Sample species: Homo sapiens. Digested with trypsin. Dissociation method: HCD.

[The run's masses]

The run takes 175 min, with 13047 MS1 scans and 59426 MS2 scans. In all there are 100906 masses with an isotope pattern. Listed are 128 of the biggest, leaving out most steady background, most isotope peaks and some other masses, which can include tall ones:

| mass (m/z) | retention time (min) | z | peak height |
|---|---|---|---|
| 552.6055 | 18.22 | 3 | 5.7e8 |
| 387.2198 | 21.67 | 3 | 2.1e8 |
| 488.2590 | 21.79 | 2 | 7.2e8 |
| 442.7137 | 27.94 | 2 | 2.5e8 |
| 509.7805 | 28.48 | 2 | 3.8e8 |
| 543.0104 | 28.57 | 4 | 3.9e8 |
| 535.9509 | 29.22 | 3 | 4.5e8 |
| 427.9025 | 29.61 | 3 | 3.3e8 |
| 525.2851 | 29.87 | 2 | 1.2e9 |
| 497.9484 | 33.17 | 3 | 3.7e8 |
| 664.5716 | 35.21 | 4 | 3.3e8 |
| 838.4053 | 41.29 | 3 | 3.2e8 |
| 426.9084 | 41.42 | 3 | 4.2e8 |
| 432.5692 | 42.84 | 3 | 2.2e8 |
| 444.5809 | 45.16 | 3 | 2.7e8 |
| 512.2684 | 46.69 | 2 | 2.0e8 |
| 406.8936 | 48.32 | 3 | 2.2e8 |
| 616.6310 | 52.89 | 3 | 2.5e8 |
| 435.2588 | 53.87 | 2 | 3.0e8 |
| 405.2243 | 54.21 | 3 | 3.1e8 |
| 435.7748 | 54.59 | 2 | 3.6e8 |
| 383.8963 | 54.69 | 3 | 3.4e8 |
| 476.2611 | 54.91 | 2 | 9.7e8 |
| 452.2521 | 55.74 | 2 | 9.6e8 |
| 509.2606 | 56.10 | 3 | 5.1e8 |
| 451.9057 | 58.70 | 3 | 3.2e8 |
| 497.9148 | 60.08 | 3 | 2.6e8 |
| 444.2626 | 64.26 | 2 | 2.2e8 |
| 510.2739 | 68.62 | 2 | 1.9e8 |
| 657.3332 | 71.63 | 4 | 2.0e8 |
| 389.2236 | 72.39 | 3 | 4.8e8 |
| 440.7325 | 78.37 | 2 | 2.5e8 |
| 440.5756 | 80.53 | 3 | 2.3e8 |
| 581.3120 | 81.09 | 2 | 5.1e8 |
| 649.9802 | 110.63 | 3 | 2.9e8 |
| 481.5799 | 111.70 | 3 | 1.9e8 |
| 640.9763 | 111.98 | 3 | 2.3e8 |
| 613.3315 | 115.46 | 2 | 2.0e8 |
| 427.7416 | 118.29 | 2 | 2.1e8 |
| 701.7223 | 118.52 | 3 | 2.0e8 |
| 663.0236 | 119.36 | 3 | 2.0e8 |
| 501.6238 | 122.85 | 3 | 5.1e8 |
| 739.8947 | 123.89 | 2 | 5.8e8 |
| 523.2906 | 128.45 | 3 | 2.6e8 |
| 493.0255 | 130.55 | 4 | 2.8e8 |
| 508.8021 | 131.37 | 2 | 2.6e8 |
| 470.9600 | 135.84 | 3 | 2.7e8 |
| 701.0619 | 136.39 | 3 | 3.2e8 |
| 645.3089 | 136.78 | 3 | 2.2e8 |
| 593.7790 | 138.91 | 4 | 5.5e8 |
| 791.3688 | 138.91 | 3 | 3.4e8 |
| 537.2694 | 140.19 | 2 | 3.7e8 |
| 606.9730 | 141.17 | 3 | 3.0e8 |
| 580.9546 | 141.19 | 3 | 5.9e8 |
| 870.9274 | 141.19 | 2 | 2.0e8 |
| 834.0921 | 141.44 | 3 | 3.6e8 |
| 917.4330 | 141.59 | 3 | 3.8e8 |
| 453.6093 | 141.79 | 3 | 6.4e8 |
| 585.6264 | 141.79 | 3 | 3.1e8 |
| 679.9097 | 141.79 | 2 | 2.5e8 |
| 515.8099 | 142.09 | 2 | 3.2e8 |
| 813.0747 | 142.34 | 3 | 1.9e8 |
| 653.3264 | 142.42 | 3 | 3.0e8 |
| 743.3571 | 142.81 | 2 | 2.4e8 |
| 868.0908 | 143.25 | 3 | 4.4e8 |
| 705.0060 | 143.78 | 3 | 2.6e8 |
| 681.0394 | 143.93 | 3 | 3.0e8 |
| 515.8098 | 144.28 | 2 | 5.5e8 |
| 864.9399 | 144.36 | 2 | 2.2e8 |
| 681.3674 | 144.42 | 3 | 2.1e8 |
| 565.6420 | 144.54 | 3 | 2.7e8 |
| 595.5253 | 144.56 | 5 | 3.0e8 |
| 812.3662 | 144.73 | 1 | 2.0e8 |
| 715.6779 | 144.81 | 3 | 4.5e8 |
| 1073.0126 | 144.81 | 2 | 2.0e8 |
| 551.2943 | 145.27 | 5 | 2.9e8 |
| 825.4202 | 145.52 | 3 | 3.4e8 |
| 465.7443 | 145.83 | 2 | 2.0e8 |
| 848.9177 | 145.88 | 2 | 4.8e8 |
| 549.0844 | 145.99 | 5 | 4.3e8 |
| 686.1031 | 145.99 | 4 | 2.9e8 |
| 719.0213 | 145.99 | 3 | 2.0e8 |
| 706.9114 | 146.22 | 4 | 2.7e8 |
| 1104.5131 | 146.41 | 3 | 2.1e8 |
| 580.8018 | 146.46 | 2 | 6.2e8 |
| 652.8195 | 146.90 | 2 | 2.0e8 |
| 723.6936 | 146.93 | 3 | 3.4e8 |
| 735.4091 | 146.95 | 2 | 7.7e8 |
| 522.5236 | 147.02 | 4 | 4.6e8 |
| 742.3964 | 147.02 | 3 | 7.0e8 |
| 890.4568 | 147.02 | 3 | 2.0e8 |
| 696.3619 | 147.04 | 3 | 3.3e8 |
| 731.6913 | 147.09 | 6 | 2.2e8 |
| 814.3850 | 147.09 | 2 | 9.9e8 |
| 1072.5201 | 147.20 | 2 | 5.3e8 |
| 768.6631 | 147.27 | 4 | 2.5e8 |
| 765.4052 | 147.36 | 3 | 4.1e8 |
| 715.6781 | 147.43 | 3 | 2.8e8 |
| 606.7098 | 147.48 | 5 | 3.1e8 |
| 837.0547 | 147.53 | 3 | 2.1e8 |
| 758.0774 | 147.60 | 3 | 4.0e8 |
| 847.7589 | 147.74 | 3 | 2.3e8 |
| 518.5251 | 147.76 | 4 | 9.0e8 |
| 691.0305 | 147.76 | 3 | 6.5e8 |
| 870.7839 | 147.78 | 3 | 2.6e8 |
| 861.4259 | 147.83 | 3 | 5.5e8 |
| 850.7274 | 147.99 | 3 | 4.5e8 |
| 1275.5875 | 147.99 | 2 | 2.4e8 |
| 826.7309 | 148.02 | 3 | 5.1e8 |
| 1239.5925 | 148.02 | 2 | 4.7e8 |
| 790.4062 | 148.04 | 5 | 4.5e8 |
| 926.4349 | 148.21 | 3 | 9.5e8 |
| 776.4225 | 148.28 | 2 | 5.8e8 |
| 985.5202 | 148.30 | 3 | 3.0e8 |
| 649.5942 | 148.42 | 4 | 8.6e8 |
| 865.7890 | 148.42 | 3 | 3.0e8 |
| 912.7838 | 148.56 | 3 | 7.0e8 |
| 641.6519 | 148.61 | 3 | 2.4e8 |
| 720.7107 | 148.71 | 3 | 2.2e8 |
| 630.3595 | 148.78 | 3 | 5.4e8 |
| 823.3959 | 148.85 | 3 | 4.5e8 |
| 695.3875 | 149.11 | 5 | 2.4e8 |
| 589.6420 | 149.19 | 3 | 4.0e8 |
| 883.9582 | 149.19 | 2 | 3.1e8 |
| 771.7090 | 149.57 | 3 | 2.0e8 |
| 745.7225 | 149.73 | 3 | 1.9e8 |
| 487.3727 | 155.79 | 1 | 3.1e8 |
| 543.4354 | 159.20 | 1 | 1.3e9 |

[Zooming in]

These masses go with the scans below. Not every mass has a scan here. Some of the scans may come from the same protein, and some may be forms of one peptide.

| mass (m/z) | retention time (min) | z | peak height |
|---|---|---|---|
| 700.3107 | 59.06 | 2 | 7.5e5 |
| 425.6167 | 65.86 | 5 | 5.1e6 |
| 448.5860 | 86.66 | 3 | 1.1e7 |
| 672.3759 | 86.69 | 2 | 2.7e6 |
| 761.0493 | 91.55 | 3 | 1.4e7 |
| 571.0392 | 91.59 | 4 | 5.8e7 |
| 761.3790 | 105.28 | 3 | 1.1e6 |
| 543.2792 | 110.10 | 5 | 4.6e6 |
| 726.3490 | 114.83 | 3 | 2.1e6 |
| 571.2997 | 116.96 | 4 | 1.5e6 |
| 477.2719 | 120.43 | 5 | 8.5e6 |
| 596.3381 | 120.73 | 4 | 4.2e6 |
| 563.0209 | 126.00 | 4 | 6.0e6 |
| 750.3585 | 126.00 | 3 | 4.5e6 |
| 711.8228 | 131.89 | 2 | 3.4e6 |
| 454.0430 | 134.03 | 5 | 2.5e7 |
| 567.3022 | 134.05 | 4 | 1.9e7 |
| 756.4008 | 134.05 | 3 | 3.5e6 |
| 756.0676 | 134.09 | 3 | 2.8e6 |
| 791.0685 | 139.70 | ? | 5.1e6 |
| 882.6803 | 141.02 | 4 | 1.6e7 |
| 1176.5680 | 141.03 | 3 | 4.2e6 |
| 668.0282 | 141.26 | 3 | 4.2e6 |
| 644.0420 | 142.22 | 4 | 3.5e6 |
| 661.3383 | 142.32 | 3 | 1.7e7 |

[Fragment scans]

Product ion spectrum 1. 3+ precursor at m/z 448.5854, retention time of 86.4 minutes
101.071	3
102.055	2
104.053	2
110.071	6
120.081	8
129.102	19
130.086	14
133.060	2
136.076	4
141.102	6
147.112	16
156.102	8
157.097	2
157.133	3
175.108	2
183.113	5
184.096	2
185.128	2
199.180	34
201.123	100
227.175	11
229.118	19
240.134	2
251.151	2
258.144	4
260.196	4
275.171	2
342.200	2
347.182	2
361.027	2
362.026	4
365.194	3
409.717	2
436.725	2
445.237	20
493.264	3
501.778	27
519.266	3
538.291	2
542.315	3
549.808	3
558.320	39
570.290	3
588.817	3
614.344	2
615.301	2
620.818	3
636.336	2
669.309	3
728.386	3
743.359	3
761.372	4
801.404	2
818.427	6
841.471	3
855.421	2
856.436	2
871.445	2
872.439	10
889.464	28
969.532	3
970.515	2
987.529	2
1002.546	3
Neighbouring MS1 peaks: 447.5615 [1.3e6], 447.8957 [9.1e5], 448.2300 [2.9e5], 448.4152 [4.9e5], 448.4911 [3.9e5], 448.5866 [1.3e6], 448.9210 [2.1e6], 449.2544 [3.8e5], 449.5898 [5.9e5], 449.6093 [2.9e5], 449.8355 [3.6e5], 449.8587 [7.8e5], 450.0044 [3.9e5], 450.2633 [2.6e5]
Leading candidate: DILIAC[+57.0215]RLNQK
Assignment confidence: 99%
Alternative assignments: none found
Labelled peaks: 101.071: Q immonium | 129.102: y1-18 | 130.086: y1-17 | 147.112: y1 | 157.133: internal IA-28 | 185.128: internal IA | 199.180: internal IL-28 | 201.123: a2 | 227.175: internal IL | 229.118: b2 | 258.144: y2-17 | 275.171: y2 | 342.200: b3 | 409.717: y6(2+) | 436.725: y7-17(2+) | 445.237: y7(2+) | 493.264: y8-17(2+) | 501.778: y8(2+) | 549.808: y9-17(2+) | 558.320: y9(2+) | 801.404: y6-17 | 818.427: y6 | 872.439: y7-17 | 889.464: y7 | 1002.546: y8

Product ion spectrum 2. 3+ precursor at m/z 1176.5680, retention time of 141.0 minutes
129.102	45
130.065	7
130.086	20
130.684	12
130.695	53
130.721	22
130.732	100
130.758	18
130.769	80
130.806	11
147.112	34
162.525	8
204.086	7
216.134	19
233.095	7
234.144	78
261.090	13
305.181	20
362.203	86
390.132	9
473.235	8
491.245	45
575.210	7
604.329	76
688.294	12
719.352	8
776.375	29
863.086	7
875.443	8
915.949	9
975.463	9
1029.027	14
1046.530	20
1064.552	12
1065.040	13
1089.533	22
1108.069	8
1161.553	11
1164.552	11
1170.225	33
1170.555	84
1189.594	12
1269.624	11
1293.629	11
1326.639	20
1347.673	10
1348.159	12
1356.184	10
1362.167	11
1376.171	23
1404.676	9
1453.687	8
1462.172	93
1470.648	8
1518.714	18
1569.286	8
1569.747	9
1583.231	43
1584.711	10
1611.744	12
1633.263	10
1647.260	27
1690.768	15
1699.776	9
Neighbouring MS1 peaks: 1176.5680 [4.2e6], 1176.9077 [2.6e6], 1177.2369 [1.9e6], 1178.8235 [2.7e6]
Leading candidate: MEEANIQPNRVTYQRLIASYC[+57.0215]NVGDIEGASK with an M+1 precursor
Assignment confidence: 99%
Alternative assignments: none found
Labelled peaks: 129.102: y1-18 | 130.086: y1-17 | 147.112: y1 | 216.134: y2-18 | 233.095: a2 | 234.144: y2 | 261.090: b2 | 305.181: y3 | 362.203: y4 | 390.132: b3 | 473.235: y5-18 | 491.245: y5 | 575.210: b5 | 604.329: y6 | 688.294: b6 | 719.352: y7 | 776.375: y8 | 875.443: y9 | 915.949: b15(2+) | 1029.027: b17(2+) | 1046.530: y28(3+) | 1064.552: b18(2+) | 1108.069: b19(2+) | 1170.225: precursor-18(3+) | 1170.555: precursor-17(3+) | 1189.594: b20(2+) | 1269.624: b21(2+) | 1326.639: b22(2+) | 1347.673: y24-17(2+) | 1356.184: y24(2+) | 1376.171: b23(2+) | 1404.676: b24(2+) | 1453.687: b25-17(2+) | 1462.172: b25(2+) | 1470.648: y14 | 1518.714: b26(2+) | 1569.286: y28(2+) | 1583.231: b27(2+) | 1611.744: b28(2+) | 1647.260: b29(2+)

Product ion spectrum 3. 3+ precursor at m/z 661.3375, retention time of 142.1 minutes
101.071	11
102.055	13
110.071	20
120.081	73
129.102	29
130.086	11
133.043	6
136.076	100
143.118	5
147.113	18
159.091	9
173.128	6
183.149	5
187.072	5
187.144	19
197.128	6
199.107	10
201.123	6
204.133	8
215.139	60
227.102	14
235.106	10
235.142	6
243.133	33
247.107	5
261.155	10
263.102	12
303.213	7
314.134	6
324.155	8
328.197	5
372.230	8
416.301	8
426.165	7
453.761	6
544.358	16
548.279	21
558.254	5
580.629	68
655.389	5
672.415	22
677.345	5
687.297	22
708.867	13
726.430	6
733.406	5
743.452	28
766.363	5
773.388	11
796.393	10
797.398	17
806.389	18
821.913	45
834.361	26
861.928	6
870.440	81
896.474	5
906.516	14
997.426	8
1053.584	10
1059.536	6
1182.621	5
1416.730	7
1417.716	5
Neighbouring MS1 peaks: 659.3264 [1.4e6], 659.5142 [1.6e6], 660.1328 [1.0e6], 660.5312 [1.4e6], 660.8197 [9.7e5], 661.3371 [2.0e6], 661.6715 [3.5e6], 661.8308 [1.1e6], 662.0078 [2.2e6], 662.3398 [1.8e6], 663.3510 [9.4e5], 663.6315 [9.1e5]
Leading candidate: IEPPESFEFYAQQLRK
Assignment confidence: 99%
Alternative assignments: none found
Labelled peaks: 101.071: Q immonium | 102.055: E immonium | 120.081: F immonium | 129.102: y1-18 | 130.086: y1-17 | 136.076: Y immonium | 147.113: y1 | 199.107: internal EP-28 | 215.139: a2 | 227.102: internal EP | 235.106: internal SF | 243.133: b2 | 303.213: y2 | 314.134: internal PES | 324.155: internal EPP | 328.197: y5-17(2+) | 372.230: y6(2+) | 416.301: y3 | 453.761: y7(2+) | 544.358: y4 | 548.279: y13(3+) | 558.254: internal PPESF | 580.629: y14(3+) | 655.389: y5-17 | 672.415: y5 | 687.297: internal PPESFE | 708.867: y11(2+) | 726.430: y6-17 | 743.452: y6 | 773.388: y12(2+) | 821.913: y13(2+) | 861.928: y14-17(2+) | 870.440: y14(2+) | 906.516: y7 | 1053.584: y8 | 1182.621: y9 | 1416.730: y11

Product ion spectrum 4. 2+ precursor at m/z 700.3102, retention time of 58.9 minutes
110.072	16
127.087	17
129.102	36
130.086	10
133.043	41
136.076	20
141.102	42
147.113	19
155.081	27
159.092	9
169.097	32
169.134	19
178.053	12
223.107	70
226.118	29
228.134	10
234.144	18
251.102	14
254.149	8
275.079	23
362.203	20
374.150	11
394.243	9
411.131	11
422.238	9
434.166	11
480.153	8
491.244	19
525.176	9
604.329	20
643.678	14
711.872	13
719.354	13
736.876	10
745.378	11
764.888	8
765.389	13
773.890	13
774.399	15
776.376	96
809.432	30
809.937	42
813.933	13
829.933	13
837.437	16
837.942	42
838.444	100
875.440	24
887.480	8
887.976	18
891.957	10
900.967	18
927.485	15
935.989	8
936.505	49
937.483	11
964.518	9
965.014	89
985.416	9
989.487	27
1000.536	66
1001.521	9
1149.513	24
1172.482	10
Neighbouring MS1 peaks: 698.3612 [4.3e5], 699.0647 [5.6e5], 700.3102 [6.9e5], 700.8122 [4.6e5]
Leading candidate: SYC[+57.0215]NVGDIEGASK
Assignment confidence: 99%
Alternative assignments: none found
Labelled peaks: 129.102: y1-18 | 130.086: y1-17 | 133.043: C(cam) immonium | 136.076: Y immonium | 147.113: y1 | 223.107: a2 | 234.144: y2 | 251.102: b2 | 362.203: y4 | 374.150: internal C[+57.0215]NV | 411.131: b3 | 491.244: y5 | 525.176: b4 | 604.329: y6 | 719.354: y7 | 776.376: y8 | 875.440: y9 | 989.487: y10 | 1149.513: y11

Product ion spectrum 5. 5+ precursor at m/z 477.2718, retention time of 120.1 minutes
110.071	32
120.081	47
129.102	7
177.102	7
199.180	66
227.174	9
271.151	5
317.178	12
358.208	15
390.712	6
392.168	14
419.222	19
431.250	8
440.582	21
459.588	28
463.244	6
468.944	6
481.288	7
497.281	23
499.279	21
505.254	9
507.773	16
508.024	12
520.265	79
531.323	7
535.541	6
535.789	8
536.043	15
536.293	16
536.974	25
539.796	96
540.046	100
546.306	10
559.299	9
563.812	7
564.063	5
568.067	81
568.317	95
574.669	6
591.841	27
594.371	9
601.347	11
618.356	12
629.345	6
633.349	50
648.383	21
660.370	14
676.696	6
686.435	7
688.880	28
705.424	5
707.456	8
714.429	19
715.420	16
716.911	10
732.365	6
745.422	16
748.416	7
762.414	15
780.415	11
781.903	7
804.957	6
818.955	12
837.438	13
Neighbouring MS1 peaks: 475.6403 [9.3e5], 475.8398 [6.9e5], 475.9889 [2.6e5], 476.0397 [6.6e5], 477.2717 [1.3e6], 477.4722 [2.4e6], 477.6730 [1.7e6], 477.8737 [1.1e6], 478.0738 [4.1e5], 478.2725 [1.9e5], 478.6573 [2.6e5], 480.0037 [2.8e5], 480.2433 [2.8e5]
Leading candidate: LINRPIIVFRGEHGFIGC[+57.0215]RK
Assignment confidence: 99%
Alternative assignments: none found
Labelled peaks: 110.071: H immonium | 120.081: F immonium | 129.102: y1-18 | 199.180: a2 | 227.174: b2 | 317.178: y5(2+) | 390.712: y6(2+) | 419.222: y7(2+) | 463.244: y3 | 481.288: internal INRP | 520.265: y4 | 559.299: y14(3+) | 594.371: b5 | 629.345: y16(3+) | 633.349: y5 | 707.456: b6 | 732.365: y12(2+) | 780.415: y6 | 781.903: y13(2+) | 837.438: y7

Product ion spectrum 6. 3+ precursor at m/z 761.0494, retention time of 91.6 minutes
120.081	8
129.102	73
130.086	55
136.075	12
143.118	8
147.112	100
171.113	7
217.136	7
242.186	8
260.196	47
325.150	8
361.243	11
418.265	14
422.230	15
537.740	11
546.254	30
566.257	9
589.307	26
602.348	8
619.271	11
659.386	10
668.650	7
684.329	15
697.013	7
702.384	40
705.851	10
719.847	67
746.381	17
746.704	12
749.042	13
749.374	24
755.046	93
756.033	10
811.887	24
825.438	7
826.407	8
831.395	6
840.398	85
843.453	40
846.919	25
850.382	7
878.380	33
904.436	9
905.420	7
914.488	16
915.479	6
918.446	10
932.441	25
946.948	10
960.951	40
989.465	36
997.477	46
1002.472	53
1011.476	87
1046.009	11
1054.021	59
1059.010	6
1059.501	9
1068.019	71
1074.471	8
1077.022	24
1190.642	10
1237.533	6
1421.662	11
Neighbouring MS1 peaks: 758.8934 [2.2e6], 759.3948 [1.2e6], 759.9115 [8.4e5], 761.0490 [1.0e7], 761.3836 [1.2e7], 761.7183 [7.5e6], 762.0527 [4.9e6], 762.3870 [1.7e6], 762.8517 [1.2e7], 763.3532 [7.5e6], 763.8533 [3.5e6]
Leading candidate: VAFRDC[+57.0215]EGRYLAPSGPSGTLK
Assignment confidence: 99%
Alternative assignments: none found
Labelled peaks: 120.081: F immonium | 129.102: y1-18 | 130.086: y1-17 | 136.075: Y immonium | 143.118: a2 | 147.112: y1 | 171.113: b2 | 242.186: y2-18 | 260.196: y2 | 361.243: y3 | 418.265: y4 | 422.230: y9(2+) | 537.740: b9-17(2+) | 546.254: b9(2+) | 589.307: b5 | 602.348: y6 | 619.271: b10-17(2+) | 684.329: b11(2+) | 702.384: y14(2+) | 719.847: b12(2+) | 755.046: precursor-18(3+) | 811.887: b14(2+) | 825.438: y9-18 | 831.395: b15-18(2+) | 840.398: b15(2+) | 843.453: y9 | 846.919: y16(2+) | 850.382: a7 | 878.380: b7 | 904.436: y17(2+) | 914.488: y10 | 932.441: b17(2+) | 960.951: b18(2+) | 1002.472: b19-18(2+) | 1011.476: b19(2+) | 1059.010: b20-18(2+) | 1059.501: b20-17(2+) | 1068.019: b20(2+) | 1074.471: b9-17 | 1190.642: y12 | 1237.533: b10-17 | 1421.662: b12-17

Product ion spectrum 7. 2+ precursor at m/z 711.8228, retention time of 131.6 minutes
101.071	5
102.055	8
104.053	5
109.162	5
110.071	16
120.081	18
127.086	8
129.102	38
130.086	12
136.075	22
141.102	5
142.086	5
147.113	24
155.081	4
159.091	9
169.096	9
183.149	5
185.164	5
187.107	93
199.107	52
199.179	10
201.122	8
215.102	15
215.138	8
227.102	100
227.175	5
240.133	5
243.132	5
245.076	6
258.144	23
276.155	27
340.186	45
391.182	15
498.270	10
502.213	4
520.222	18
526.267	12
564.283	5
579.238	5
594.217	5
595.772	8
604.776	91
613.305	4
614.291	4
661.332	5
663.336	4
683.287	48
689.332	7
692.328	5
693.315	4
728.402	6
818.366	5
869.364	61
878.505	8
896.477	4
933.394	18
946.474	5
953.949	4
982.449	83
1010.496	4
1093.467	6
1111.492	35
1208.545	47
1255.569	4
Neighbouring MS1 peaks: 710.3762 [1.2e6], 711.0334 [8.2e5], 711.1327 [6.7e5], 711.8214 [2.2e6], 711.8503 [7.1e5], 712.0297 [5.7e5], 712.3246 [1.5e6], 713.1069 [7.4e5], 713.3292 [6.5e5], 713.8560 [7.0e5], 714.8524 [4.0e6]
Leading candidate: DVPELWYEDEK
Assignment confidence: 99%
Alternative assignments: none found
Labelled peaks: 102.055: E immonium | 129.102: y1-18 | 130.086: y1-17 | 136.075: Y immonium | 147.113: y1 | 159.091: W immonium | 187.107: a2 | 199.107: internal PE-28 | 215.102: b2 | 215.138: internal EL-28 | 227.102: internal PE | 243.132: internal EL | 245.076: internal ED | 258.144: y2-18 | 276.155: y2 | 340.186: internal PEL | 391.182: y3 | 502.213: y4-18 | 520.222: y4 | 526.267: internal PELW | 594.217: internal WYED | 595.772: y9-18(2+) | 604.776: y9(2+) | 683.287: y5 | 689.332: internal PELWY | 818.366: internal PELWYE | 869.364: y6 | 982.449: y7 | 1111.492: y8 | 1208.545: y9

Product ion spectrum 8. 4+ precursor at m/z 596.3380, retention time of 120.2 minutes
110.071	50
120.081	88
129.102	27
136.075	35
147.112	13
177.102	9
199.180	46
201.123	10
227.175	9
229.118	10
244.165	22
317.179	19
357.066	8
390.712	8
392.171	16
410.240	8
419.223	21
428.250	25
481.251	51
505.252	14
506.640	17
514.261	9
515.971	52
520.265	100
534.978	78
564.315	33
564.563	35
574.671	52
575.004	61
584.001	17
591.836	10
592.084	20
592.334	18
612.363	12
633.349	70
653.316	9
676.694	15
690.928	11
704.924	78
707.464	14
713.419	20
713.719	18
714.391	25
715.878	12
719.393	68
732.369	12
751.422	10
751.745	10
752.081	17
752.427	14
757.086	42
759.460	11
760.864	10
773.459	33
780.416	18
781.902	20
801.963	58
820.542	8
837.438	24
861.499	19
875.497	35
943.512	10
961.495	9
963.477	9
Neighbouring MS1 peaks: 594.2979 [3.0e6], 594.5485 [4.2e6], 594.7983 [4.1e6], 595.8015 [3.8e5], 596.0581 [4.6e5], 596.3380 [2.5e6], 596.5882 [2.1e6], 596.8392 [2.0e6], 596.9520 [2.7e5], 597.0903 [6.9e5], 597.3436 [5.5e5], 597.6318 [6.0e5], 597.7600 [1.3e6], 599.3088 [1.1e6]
Same neutral mass as scan 5, at another charge and at about the same time. Shared peaks include scan 5's y5, y5(2+), y6, y6(2+), y7, y7(2+), y12(2+) and y13(2+).
Leading candidate: LINRPIIVFRGEHGFIGC[+57.0215]RK
Assignment confidence: 99%
Alternative assignments: none found
Labelled peaks: 110.071: H immonium | 120.081: F immonium | 129.102: y1-18 | 147.112: y1 | 199.180: a2 | 227.175: b2 | 317.179: y5(2+) | 390.712: y6(2+) | 419.223: y7(2+) | 515.971: b13(3+) | 520.265: y4 | 534.978: b14(3+) | 584.001: b15(3+) | 591.836: precursor-18(4+) | 592.084: precursor-17(4+) | 592.334: precursor-17(4+) M+1 | 633.349: y5 | 704.924: b12(2+) | 719.393: y18(3+) | 732.369: y12(2+) | 757.086: y19(3+) | 773.459: b13(2+) | 780.416: y6 | 781.902: y13(2+) | 801.963: b14(2+) | 820.542: b7 | 837.438: y7 | 875.497: b15(2+) | 943.512: y16(2+)

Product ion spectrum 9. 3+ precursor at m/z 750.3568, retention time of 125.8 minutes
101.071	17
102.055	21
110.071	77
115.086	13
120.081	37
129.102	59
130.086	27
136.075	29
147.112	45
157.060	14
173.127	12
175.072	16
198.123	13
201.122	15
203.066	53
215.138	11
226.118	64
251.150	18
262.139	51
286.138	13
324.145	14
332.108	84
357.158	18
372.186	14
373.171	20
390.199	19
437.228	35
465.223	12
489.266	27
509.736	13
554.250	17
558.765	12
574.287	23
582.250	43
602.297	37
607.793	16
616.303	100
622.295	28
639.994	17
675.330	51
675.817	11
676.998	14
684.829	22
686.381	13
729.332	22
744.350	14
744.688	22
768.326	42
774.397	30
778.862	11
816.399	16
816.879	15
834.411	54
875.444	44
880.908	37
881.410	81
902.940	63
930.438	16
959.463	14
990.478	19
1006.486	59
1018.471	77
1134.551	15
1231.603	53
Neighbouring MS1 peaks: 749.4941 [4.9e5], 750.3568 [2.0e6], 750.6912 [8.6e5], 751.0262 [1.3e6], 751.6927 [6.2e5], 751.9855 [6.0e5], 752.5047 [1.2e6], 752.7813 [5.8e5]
Leading candidate: SDEIHWLHPQMTVGEVQDK
Assignment confidence: 99%
Alternative assignments: none found
Labelled peaks: 101.071: Q immonium | 102.055: E immonium | 110.071: H immonium | 129.102: y1-18 | 130.086: y1-17 | 147.112: y1 | 173.127: internal TV-28 | 175.072: a2 | 198.123: internal PQ-28 | 201.122: internal TV | 203.066: b2 | 226.118: internal PQ | 251.150: internal IH | 262.139: y2 | 286.138: internal VGE | 324.145: internal HW | 332.108: b3 | 357.158: internal PQM | 372.186: y3-18 | 373.171: y3-17 | 390.199: y3 | 437.228: internal IHW | 489.266: y4 | 509.736: b8(2+) | 558.765: y10-18(2+) | 574.287: internal HWLH | 582.250: b5 | 607.793: y11-17(2+) | 616.303: y11(2+) | 622.295: b10(2+) | 639.994: y16(3+) | 675.330: y6 | 684.829: y12(2+) | 729.332: b12-18(2+) | 744.350: precursor-18(3+) | 744.688: precursor-17(3+) | 768.326: b6 | 774.397: y7 | 778.862: b13-18(2+) | 834.411: y14(2+) | 875.444: y8 | 880.908: b15(2+) | 881.410: b7 | 902.940: y15(2+) | 930.438: b16(2+) | 990.478: a8 | 1006.486: y9 | 1018.471: b8 | 1134.551: y10 | 1231.603: y11

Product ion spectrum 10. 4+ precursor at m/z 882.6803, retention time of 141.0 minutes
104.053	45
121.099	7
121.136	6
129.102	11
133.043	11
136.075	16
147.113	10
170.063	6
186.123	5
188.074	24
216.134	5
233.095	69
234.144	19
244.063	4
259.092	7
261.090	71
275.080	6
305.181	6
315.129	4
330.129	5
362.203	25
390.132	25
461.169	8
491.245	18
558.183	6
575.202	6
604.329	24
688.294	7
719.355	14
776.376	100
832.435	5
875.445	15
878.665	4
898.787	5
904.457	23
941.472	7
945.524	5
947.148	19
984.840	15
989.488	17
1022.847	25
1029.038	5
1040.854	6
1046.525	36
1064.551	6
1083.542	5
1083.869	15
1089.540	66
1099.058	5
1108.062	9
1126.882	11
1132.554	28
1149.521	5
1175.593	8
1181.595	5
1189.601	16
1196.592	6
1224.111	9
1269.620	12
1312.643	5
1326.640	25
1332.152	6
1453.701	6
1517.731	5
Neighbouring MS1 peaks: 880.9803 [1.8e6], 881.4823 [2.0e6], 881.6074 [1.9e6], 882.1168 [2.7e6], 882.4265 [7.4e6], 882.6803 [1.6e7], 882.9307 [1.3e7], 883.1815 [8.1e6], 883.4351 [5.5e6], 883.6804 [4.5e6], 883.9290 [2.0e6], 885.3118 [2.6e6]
Leading candidate: MEEANIQPNRVTYQRLIASYC[+57.0215]NVGDIEGASK with an M+1 precursor
Assignment confidence: 99%
Alternative assignments: none found
Labelled peaks: 104.053: M immonium | 129.102: y1-18 | 133.043: C(cam) immonium | 136.075: Y immonium | 147.113: y1 | 216.134: y2-18 | 233.095: a2 | 234.144: y2 | 259.092: internal EE | 261.090: b2 | 275.080: internal C[+57.0215]N | 305.181: y3 | 315.129: internal EAN | 330.129: internal EEA | 362.203: y4 | 390.132: b3 | 461.169: b4 | 491.245: y5 | 558.183: b5-17 | 604.329: y6 | 688.294: b6 | 719.355: y7 | 776.376: y8 | 875.445: y9 | 904.457: y24(3+) | 947.148: y25(3+) | 984.840: y26(3+) | 989.488: y10 | 1022.847: y27(3+) | 1029.038: b17(2+) | 1046.525: y28(3+) | 1064.551: b18(2+) | 1089.540: y29(3+) | 1099.058: b19-18(2+) | 1108.062: b19(2+) | 1132.554: y30(3+) | 1149.521: y11 | 1189.601: b20(2+) | 1269.620: b21(2+) | 1326.640: b22(2+)

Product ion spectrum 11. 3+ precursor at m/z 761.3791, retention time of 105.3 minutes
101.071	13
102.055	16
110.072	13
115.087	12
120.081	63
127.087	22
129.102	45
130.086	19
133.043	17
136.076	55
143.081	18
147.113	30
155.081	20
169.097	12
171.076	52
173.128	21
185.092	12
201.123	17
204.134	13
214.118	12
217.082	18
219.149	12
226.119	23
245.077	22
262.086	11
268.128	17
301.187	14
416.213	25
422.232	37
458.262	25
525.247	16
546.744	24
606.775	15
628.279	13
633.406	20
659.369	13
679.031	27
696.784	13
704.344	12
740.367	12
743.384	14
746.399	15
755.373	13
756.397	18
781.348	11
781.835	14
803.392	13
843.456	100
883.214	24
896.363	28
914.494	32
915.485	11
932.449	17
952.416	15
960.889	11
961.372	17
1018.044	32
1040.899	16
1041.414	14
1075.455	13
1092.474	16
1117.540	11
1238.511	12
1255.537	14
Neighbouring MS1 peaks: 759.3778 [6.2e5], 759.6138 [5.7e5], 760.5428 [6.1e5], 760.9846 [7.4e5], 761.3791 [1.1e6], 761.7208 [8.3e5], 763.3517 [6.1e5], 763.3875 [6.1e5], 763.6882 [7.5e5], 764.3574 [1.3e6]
Leading candidate: VAFRDC[+57.0215]EGR[+0.9840]YLAPSGPSGTLK
Assignment confidence: 40%
Alternative assignments: none found
Labelled peaks: 102.055: E immonium | 120.081: F immonium | 129.102: y1-18 | 130.086: y1-17 | 133.043: C(cam) immonium | 136.076: Y immonium | 147.113: y1 | 201.123: y4-17(2+) | 422.232: y9(2+) | 546.744: b9(2+) | 628.279: b10(2+) | 659.369: y7 | 746.399: y8 | 755.373: precursor-18(3+) | 843.456: y9 | 914.494: y10 | 1075.455: b9-17 | 1092.474: b9 | 1238.511: b10-17 | 1255.537: b10

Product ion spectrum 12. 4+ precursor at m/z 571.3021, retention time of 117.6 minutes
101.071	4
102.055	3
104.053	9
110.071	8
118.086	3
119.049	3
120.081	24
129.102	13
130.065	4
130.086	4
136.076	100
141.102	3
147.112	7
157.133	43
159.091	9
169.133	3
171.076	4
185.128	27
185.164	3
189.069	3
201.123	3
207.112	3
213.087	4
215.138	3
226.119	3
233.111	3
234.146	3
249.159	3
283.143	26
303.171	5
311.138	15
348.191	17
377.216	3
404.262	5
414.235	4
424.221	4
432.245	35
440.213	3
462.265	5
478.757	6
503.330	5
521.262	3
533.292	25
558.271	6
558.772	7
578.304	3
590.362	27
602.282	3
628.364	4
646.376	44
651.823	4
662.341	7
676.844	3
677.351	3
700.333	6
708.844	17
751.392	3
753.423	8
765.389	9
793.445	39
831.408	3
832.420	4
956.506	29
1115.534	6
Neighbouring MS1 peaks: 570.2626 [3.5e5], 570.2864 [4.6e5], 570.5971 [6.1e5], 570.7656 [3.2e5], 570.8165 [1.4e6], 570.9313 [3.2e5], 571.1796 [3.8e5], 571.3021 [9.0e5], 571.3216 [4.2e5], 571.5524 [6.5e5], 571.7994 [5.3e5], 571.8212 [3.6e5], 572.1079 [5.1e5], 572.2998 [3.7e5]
Leading candidate: WSVHIAM[+15.9949]HPQVNIYSVTRK
Assignment confidence: 90%
Alternative assignments: none found
Labelled peaks: 101.071: Q immonium | 104.053: M immonium | 110.071: H immonium | 129.102: y1-18 | 130.086: y1-17 | 136.076: Y immonium | 147.112: y1 | 159.091: W immonium | 377.216: y6(2+) | 404.262: y3 | 503.330: y4 | 590.362: y5 | 651.823: b11(2+) | 700.333: b12-17(2+) | 708.844: b12(2+) | 753.423: y6 | 765.389: b13(2+)

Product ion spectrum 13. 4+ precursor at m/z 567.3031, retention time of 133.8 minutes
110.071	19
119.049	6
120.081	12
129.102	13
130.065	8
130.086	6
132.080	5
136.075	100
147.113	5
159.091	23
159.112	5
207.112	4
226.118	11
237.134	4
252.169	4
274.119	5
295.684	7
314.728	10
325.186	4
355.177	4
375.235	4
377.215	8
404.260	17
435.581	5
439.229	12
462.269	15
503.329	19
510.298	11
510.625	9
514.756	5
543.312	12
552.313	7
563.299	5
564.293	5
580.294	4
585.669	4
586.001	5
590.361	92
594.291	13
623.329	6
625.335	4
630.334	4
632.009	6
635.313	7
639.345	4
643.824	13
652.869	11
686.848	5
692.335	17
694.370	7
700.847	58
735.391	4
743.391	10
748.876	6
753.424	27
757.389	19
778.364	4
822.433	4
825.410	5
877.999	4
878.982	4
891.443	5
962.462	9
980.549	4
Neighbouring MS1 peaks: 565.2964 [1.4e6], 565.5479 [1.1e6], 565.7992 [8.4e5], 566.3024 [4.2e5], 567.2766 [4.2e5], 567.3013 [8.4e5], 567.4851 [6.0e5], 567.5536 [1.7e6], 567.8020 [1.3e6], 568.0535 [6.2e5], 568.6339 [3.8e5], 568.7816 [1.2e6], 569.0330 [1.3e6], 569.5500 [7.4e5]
Compared with scan 12, the neutral mass is about 16.00 Da lighter. Shared peaks include scan 12's y1, y3, y4, y5, y6 and y6(2+). Shifted by that mass, divided by the ion's charge: that scan's b11(2+) to 643.824, b12(2+) to 700.847, b13(2+) to 757.389.
Leading candidate: WSVHIAMHPQVNIYSVTRK
Assignment confidence: 99%
Alternative assignments: none found
Labelled peaks: 110.071: H immonium | 129.102: y1-18 | 130.086: y1-17 | 136.075: Y immonium | 147.113: y1 | 159.091: W immonium | 226.118: internal PQ | 237.134: internal VH | 252.169: y4(2+) | 274.119: b2 | 295.684: y5(2+) | 325.186: internal PQV | 355.177: b3-18 | 377.215: y6(2+) | 404.260: y3 | 435.581: y11(3+) | 439.229: internal PQVN | 503.329: y4 | 552.313: internal PQVNI | 590.361: y5 | 594.291: b10(2+) | 623.329: b5 | 632.009: y16(3+) | 635.313: b11-17(2+) | 643.824: b11(2+) | 652.869: y11(2+) | 692.335: b12-17(2+) | 694.370: b6 | 700.847: b12(2+) | 748.876: b13-17(2+) | 753.424: y6 | 757.389: b13(2+) | 822.433: y14(2+) | 825.410: b7 | 878.982: y15(2+) | 962.462: b8 | 980.549: y8

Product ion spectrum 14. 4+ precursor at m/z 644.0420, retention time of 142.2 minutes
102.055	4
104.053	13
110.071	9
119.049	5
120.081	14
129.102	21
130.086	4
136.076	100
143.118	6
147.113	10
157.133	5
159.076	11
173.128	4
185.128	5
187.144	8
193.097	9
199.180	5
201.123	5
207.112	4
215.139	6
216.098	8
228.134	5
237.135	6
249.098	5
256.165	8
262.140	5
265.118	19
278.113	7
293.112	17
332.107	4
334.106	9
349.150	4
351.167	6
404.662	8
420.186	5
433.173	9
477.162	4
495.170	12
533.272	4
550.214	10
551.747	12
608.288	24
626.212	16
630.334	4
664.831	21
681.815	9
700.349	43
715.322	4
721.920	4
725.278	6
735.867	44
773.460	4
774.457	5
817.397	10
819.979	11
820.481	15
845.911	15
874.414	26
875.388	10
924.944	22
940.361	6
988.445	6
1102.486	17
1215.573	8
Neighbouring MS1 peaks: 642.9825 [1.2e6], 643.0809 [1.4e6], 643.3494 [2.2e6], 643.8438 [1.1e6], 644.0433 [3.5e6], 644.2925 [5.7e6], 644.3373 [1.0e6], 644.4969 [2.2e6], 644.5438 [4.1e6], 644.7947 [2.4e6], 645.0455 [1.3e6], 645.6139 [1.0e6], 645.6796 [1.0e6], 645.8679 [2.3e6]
Leading candidate: YESDMVTGGYAALINLC[+57.0215]C[+57.0215]RHDK
Assignment confidence: 99%
Alternative assignments: none found
Labelled peaks: 102.055: E immonium | 104.053: M immonium | 110.071: H immonium | 129.102: y1-18 | 130.086: y1-17 | 136.076: Y immonium | 147.113: y1 | 157.133: internal AL-28 | 159.076: internal TG | 173.128: internal VT-28 | 185.128: internal AL | 201.123: internal VT | 216.098: internal TGG | 228.134: internal IN | 256.165: internal AAL | 262.140: y2 | 265.118: a2 | 278.113: internal GGY | 293.112: b2 | 332.107: internal ESD | 334.106: internal SDM | 349.150: internal GGYA | 433.173: internal SDMV | 477.162: b4-18 | 495.170: b4 | 551.747: y8(2+) | 608.288: y9(2+) | 626.212: b5 | 664.831: y10(2+) | 700.349: y11(2+) | 715.322: y5 | 725.278: b6 | 735.867: y12(2+) | 817.397: y13(2+) | 845.911: y14(2+) | 874.414: y15(2+) | 924.944: y16(2+) | 940.361: b9 | 988.445: y7 | 1102.486: y8 | 1215.573: y9

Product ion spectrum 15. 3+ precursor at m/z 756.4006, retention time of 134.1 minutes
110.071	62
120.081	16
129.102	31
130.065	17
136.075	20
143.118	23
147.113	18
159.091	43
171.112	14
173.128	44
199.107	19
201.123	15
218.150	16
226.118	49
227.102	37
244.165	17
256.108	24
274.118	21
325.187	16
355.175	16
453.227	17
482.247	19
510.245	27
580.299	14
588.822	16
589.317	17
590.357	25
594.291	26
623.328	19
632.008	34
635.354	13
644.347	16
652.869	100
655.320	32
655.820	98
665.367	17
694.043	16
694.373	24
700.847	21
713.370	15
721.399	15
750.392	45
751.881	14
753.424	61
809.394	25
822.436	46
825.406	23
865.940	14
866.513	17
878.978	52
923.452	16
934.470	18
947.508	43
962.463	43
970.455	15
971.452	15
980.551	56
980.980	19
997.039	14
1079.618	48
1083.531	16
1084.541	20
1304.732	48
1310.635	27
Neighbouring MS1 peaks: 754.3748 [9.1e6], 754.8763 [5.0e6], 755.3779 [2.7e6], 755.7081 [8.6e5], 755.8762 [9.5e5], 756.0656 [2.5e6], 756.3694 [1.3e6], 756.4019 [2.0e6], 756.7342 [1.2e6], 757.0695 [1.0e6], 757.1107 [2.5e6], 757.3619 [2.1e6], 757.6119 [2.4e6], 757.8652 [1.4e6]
Leading candidate: WSVHIAMHPQVNIYSVTRK with an M+1 precursor
Assignment confidence: 99%
Alternative assignments: none found
Labelled peaks: 110.071: H immonium | 129.102: y1-18 | 136.075: Y immonium | 147.113: y1 | 159.091: W immonium | 173.128: internal VT-28 | 201.123: internal VT | 226.118: internal PQ | 256.108: b2-18 | 274.118: b2 | 325.187: internal PQV | 355.175: b3-18 | 453.227: internal HIAM | 482.247: a4 | 510.245: b4 | 590.357: y5 | 594.291: b10(2+) | 623.328: b5 | 632.008: y16(3+) | 652.869: y11(2+) | 694.043: y18(3+) | 694.373: y18(3+) M+1 | 700.847: b12(2+) | 721.399: y12(2+) | 750.392: precursor-17(3+) | 753.424: y6 | 822.436: y14(2+) | 825.406: b7 | 866.513: y7 | 878.978: y15(2+) | 923.452: b16-17(2+) | 934.470: a8 | 947.508: y16(2+) | 962.463: b8 | 980.551: y8 | 997.039: y17(2+) | 1079.618: y9 | 1304.732: y11

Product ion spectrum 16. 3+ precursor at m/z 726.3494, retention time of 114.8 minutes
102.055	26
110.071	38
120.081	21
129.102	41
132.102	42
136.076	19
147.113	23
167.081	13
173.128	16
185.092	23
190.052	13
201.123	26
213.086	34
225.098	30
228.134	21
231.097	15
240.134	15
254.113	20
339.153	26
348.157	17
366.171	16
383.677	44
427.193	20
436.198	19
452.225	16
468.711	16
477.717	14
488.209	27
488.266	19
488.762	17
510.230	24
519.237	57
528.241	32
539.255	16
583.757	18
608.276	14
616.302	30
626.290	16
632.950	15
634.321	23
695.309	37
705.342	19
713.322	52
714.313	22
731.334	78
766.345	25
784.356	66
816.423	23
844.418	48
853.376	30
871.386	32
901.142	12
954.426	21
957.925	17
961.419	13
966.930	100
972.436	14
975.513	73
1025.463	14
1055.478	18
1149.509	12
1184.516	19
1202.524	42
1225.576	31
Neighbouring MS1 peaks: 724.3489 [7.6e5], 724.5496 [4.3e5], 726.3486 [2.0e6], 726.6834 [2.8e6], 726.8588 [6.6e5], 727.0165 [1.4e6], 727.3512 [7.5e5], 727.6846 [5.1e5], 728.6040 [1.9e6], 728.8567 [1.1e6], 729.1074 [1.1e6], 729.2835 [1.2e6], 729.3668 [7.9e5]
Leading candidate: HSLNSSSASTTEPDFQKDIL
Assignment confidence: 99%
Alternative assignments: none found
Labelled peaks: 102.055: E immonium | 110.071: H immonium | 120.081: F immonium | 132.102: y1 | 173.128: internal SL-28 | 185.092: internal PD-28 | 201.123: internal SL | 213.086: internal PD | 225.098: b2 | 228.134: internal LN | 231.097: internal TE | 348.157: b7-18(2+) | 383.677: b8-18(2+) | 427.193: b9-18(2+) | 436.198: b9(2+) | 452.225: b4 | 477.717: b10-18(2+) | 488.266: y8(2+) | 528.241: b11-18(2+) | 539.255: b5 | 608.276: b6-18 | 626.290: b6 | 695.309: b7-18 | 713.322: b7 | 731.334: internal PDFQKD | 766.345: b8-18 | 784.356: b8 | 853.376: b9-18 | 871.386: b9 | 954.426: b10-18 | 957.925: b18-18(2+) | 966.930: b18(2+) | 972.436: b10 | 975.513: y8 | 1055.478: b11-18 | 1184.516: b12-18 | 1202.524: b12

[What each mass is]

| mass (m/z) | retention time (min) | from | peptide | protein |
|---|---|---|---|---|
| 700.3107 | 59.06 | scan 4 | SYC[+57.0215]NVGDIEGASK | LRPPRC |
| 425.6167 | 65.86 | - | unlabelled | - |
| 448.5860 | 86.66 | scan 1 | DILIAC[+57.0215]RLNQK | LRPPRC |
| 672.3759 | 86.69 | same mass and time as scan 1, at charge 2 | DILIAC[+57.0215]RLNQK | LRPPRC |
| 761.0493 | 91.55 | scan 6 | VAFRDC[+57.0215]EGRYLAPSGPSGTLK | FSCN1 |
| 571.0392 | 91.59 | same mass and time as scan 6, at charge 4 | VAFRDC[+57.0215]EGRYLAPSGPSGTLK | FSCN1 |
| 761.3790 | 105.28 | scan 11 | VAFRDC[+57.0215]EGR[+0.9840]YLAPSGPSGTLK (only a guess) | FSCN1, if the peptide is right |
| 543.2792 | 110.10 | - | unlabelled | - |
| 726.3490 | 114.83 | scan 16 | HSLNSSSASTTEPDFQKDIL | LRPPRC |
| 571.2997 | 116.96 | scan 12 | WSVHIAM[+15.9949]HPQVNIYSVTRK | FSCN1 |
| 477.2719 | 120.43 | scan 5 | LINRPIIVFRGEHGFIGC[+57.0215]RK | FSCN1 |
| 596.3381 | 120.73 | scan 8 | LINRPIIVFRGEHGFIGC[+57.0215]RK | FSCN1 |
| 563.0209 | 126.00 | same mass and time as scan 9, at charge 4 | SDEIHWLHPQMTVGEVQDK | PTK2B |
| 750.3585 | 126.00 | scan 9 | SDEIHWLHPQMTVGEVQDK | PTK2B |
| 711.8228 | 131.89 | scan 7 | DVPELWYEDEK | LRPPRC |
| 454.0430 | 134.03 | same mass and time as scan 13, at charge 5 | WSVHIAMHPQVNIYSVTRK | FSCN1 |
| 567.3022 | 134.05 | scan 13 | WSVHIAMHPQVNIYSVTRK | FSCN1 |
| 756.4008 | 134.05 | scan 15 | WSVHIAMHPQVNIYSVTRK with an M+1 precursor | FSCN1 |
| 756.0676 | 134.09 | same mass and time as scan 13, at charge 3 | WSVHIAMHPQVNIYSVTRK | FSCN1 |
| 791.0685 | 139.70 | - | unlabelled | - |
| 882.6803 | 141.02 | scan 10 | MEEANIQPNRVTYQRLIASYC[+57.0215]NVGDIEGASK with an M+1 precursor | LRPPRC |
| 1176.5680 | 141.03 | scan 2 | MEEANIQPNRVTYQRLIASYC[+57.0215]NVGDIEGASK with an M+1 precursor | LRPPRC |
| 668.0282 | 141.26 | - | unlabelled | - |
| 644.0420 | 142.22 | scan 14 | YESDMVTGGYAALINLC[+57.0215]C[+57.0215]RHDK | LRPPRC |
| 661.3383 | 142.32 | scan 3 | IEPPESFEFYAQQLRK | LRPPRC |

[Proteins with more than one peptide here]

- Scans 1, 2, 3, 4, 7, 10, 14 and 16: 7 peptides of Leucine-rich PPR motif-containing protein, mitochondrial (LRPPRC, P42704). These scans cover residues 188-218, 705-726, 1010-1048 and 1373-1388 of its 1394 residues.
- Scans 5, 6, 8, 12, 13 and 15: 3 peptides of Fascin (FSCN1, Q16658). These scans cover residues 132-150, 221-241 and 380-399 of its 493 residues. Scan 11 may belong here too.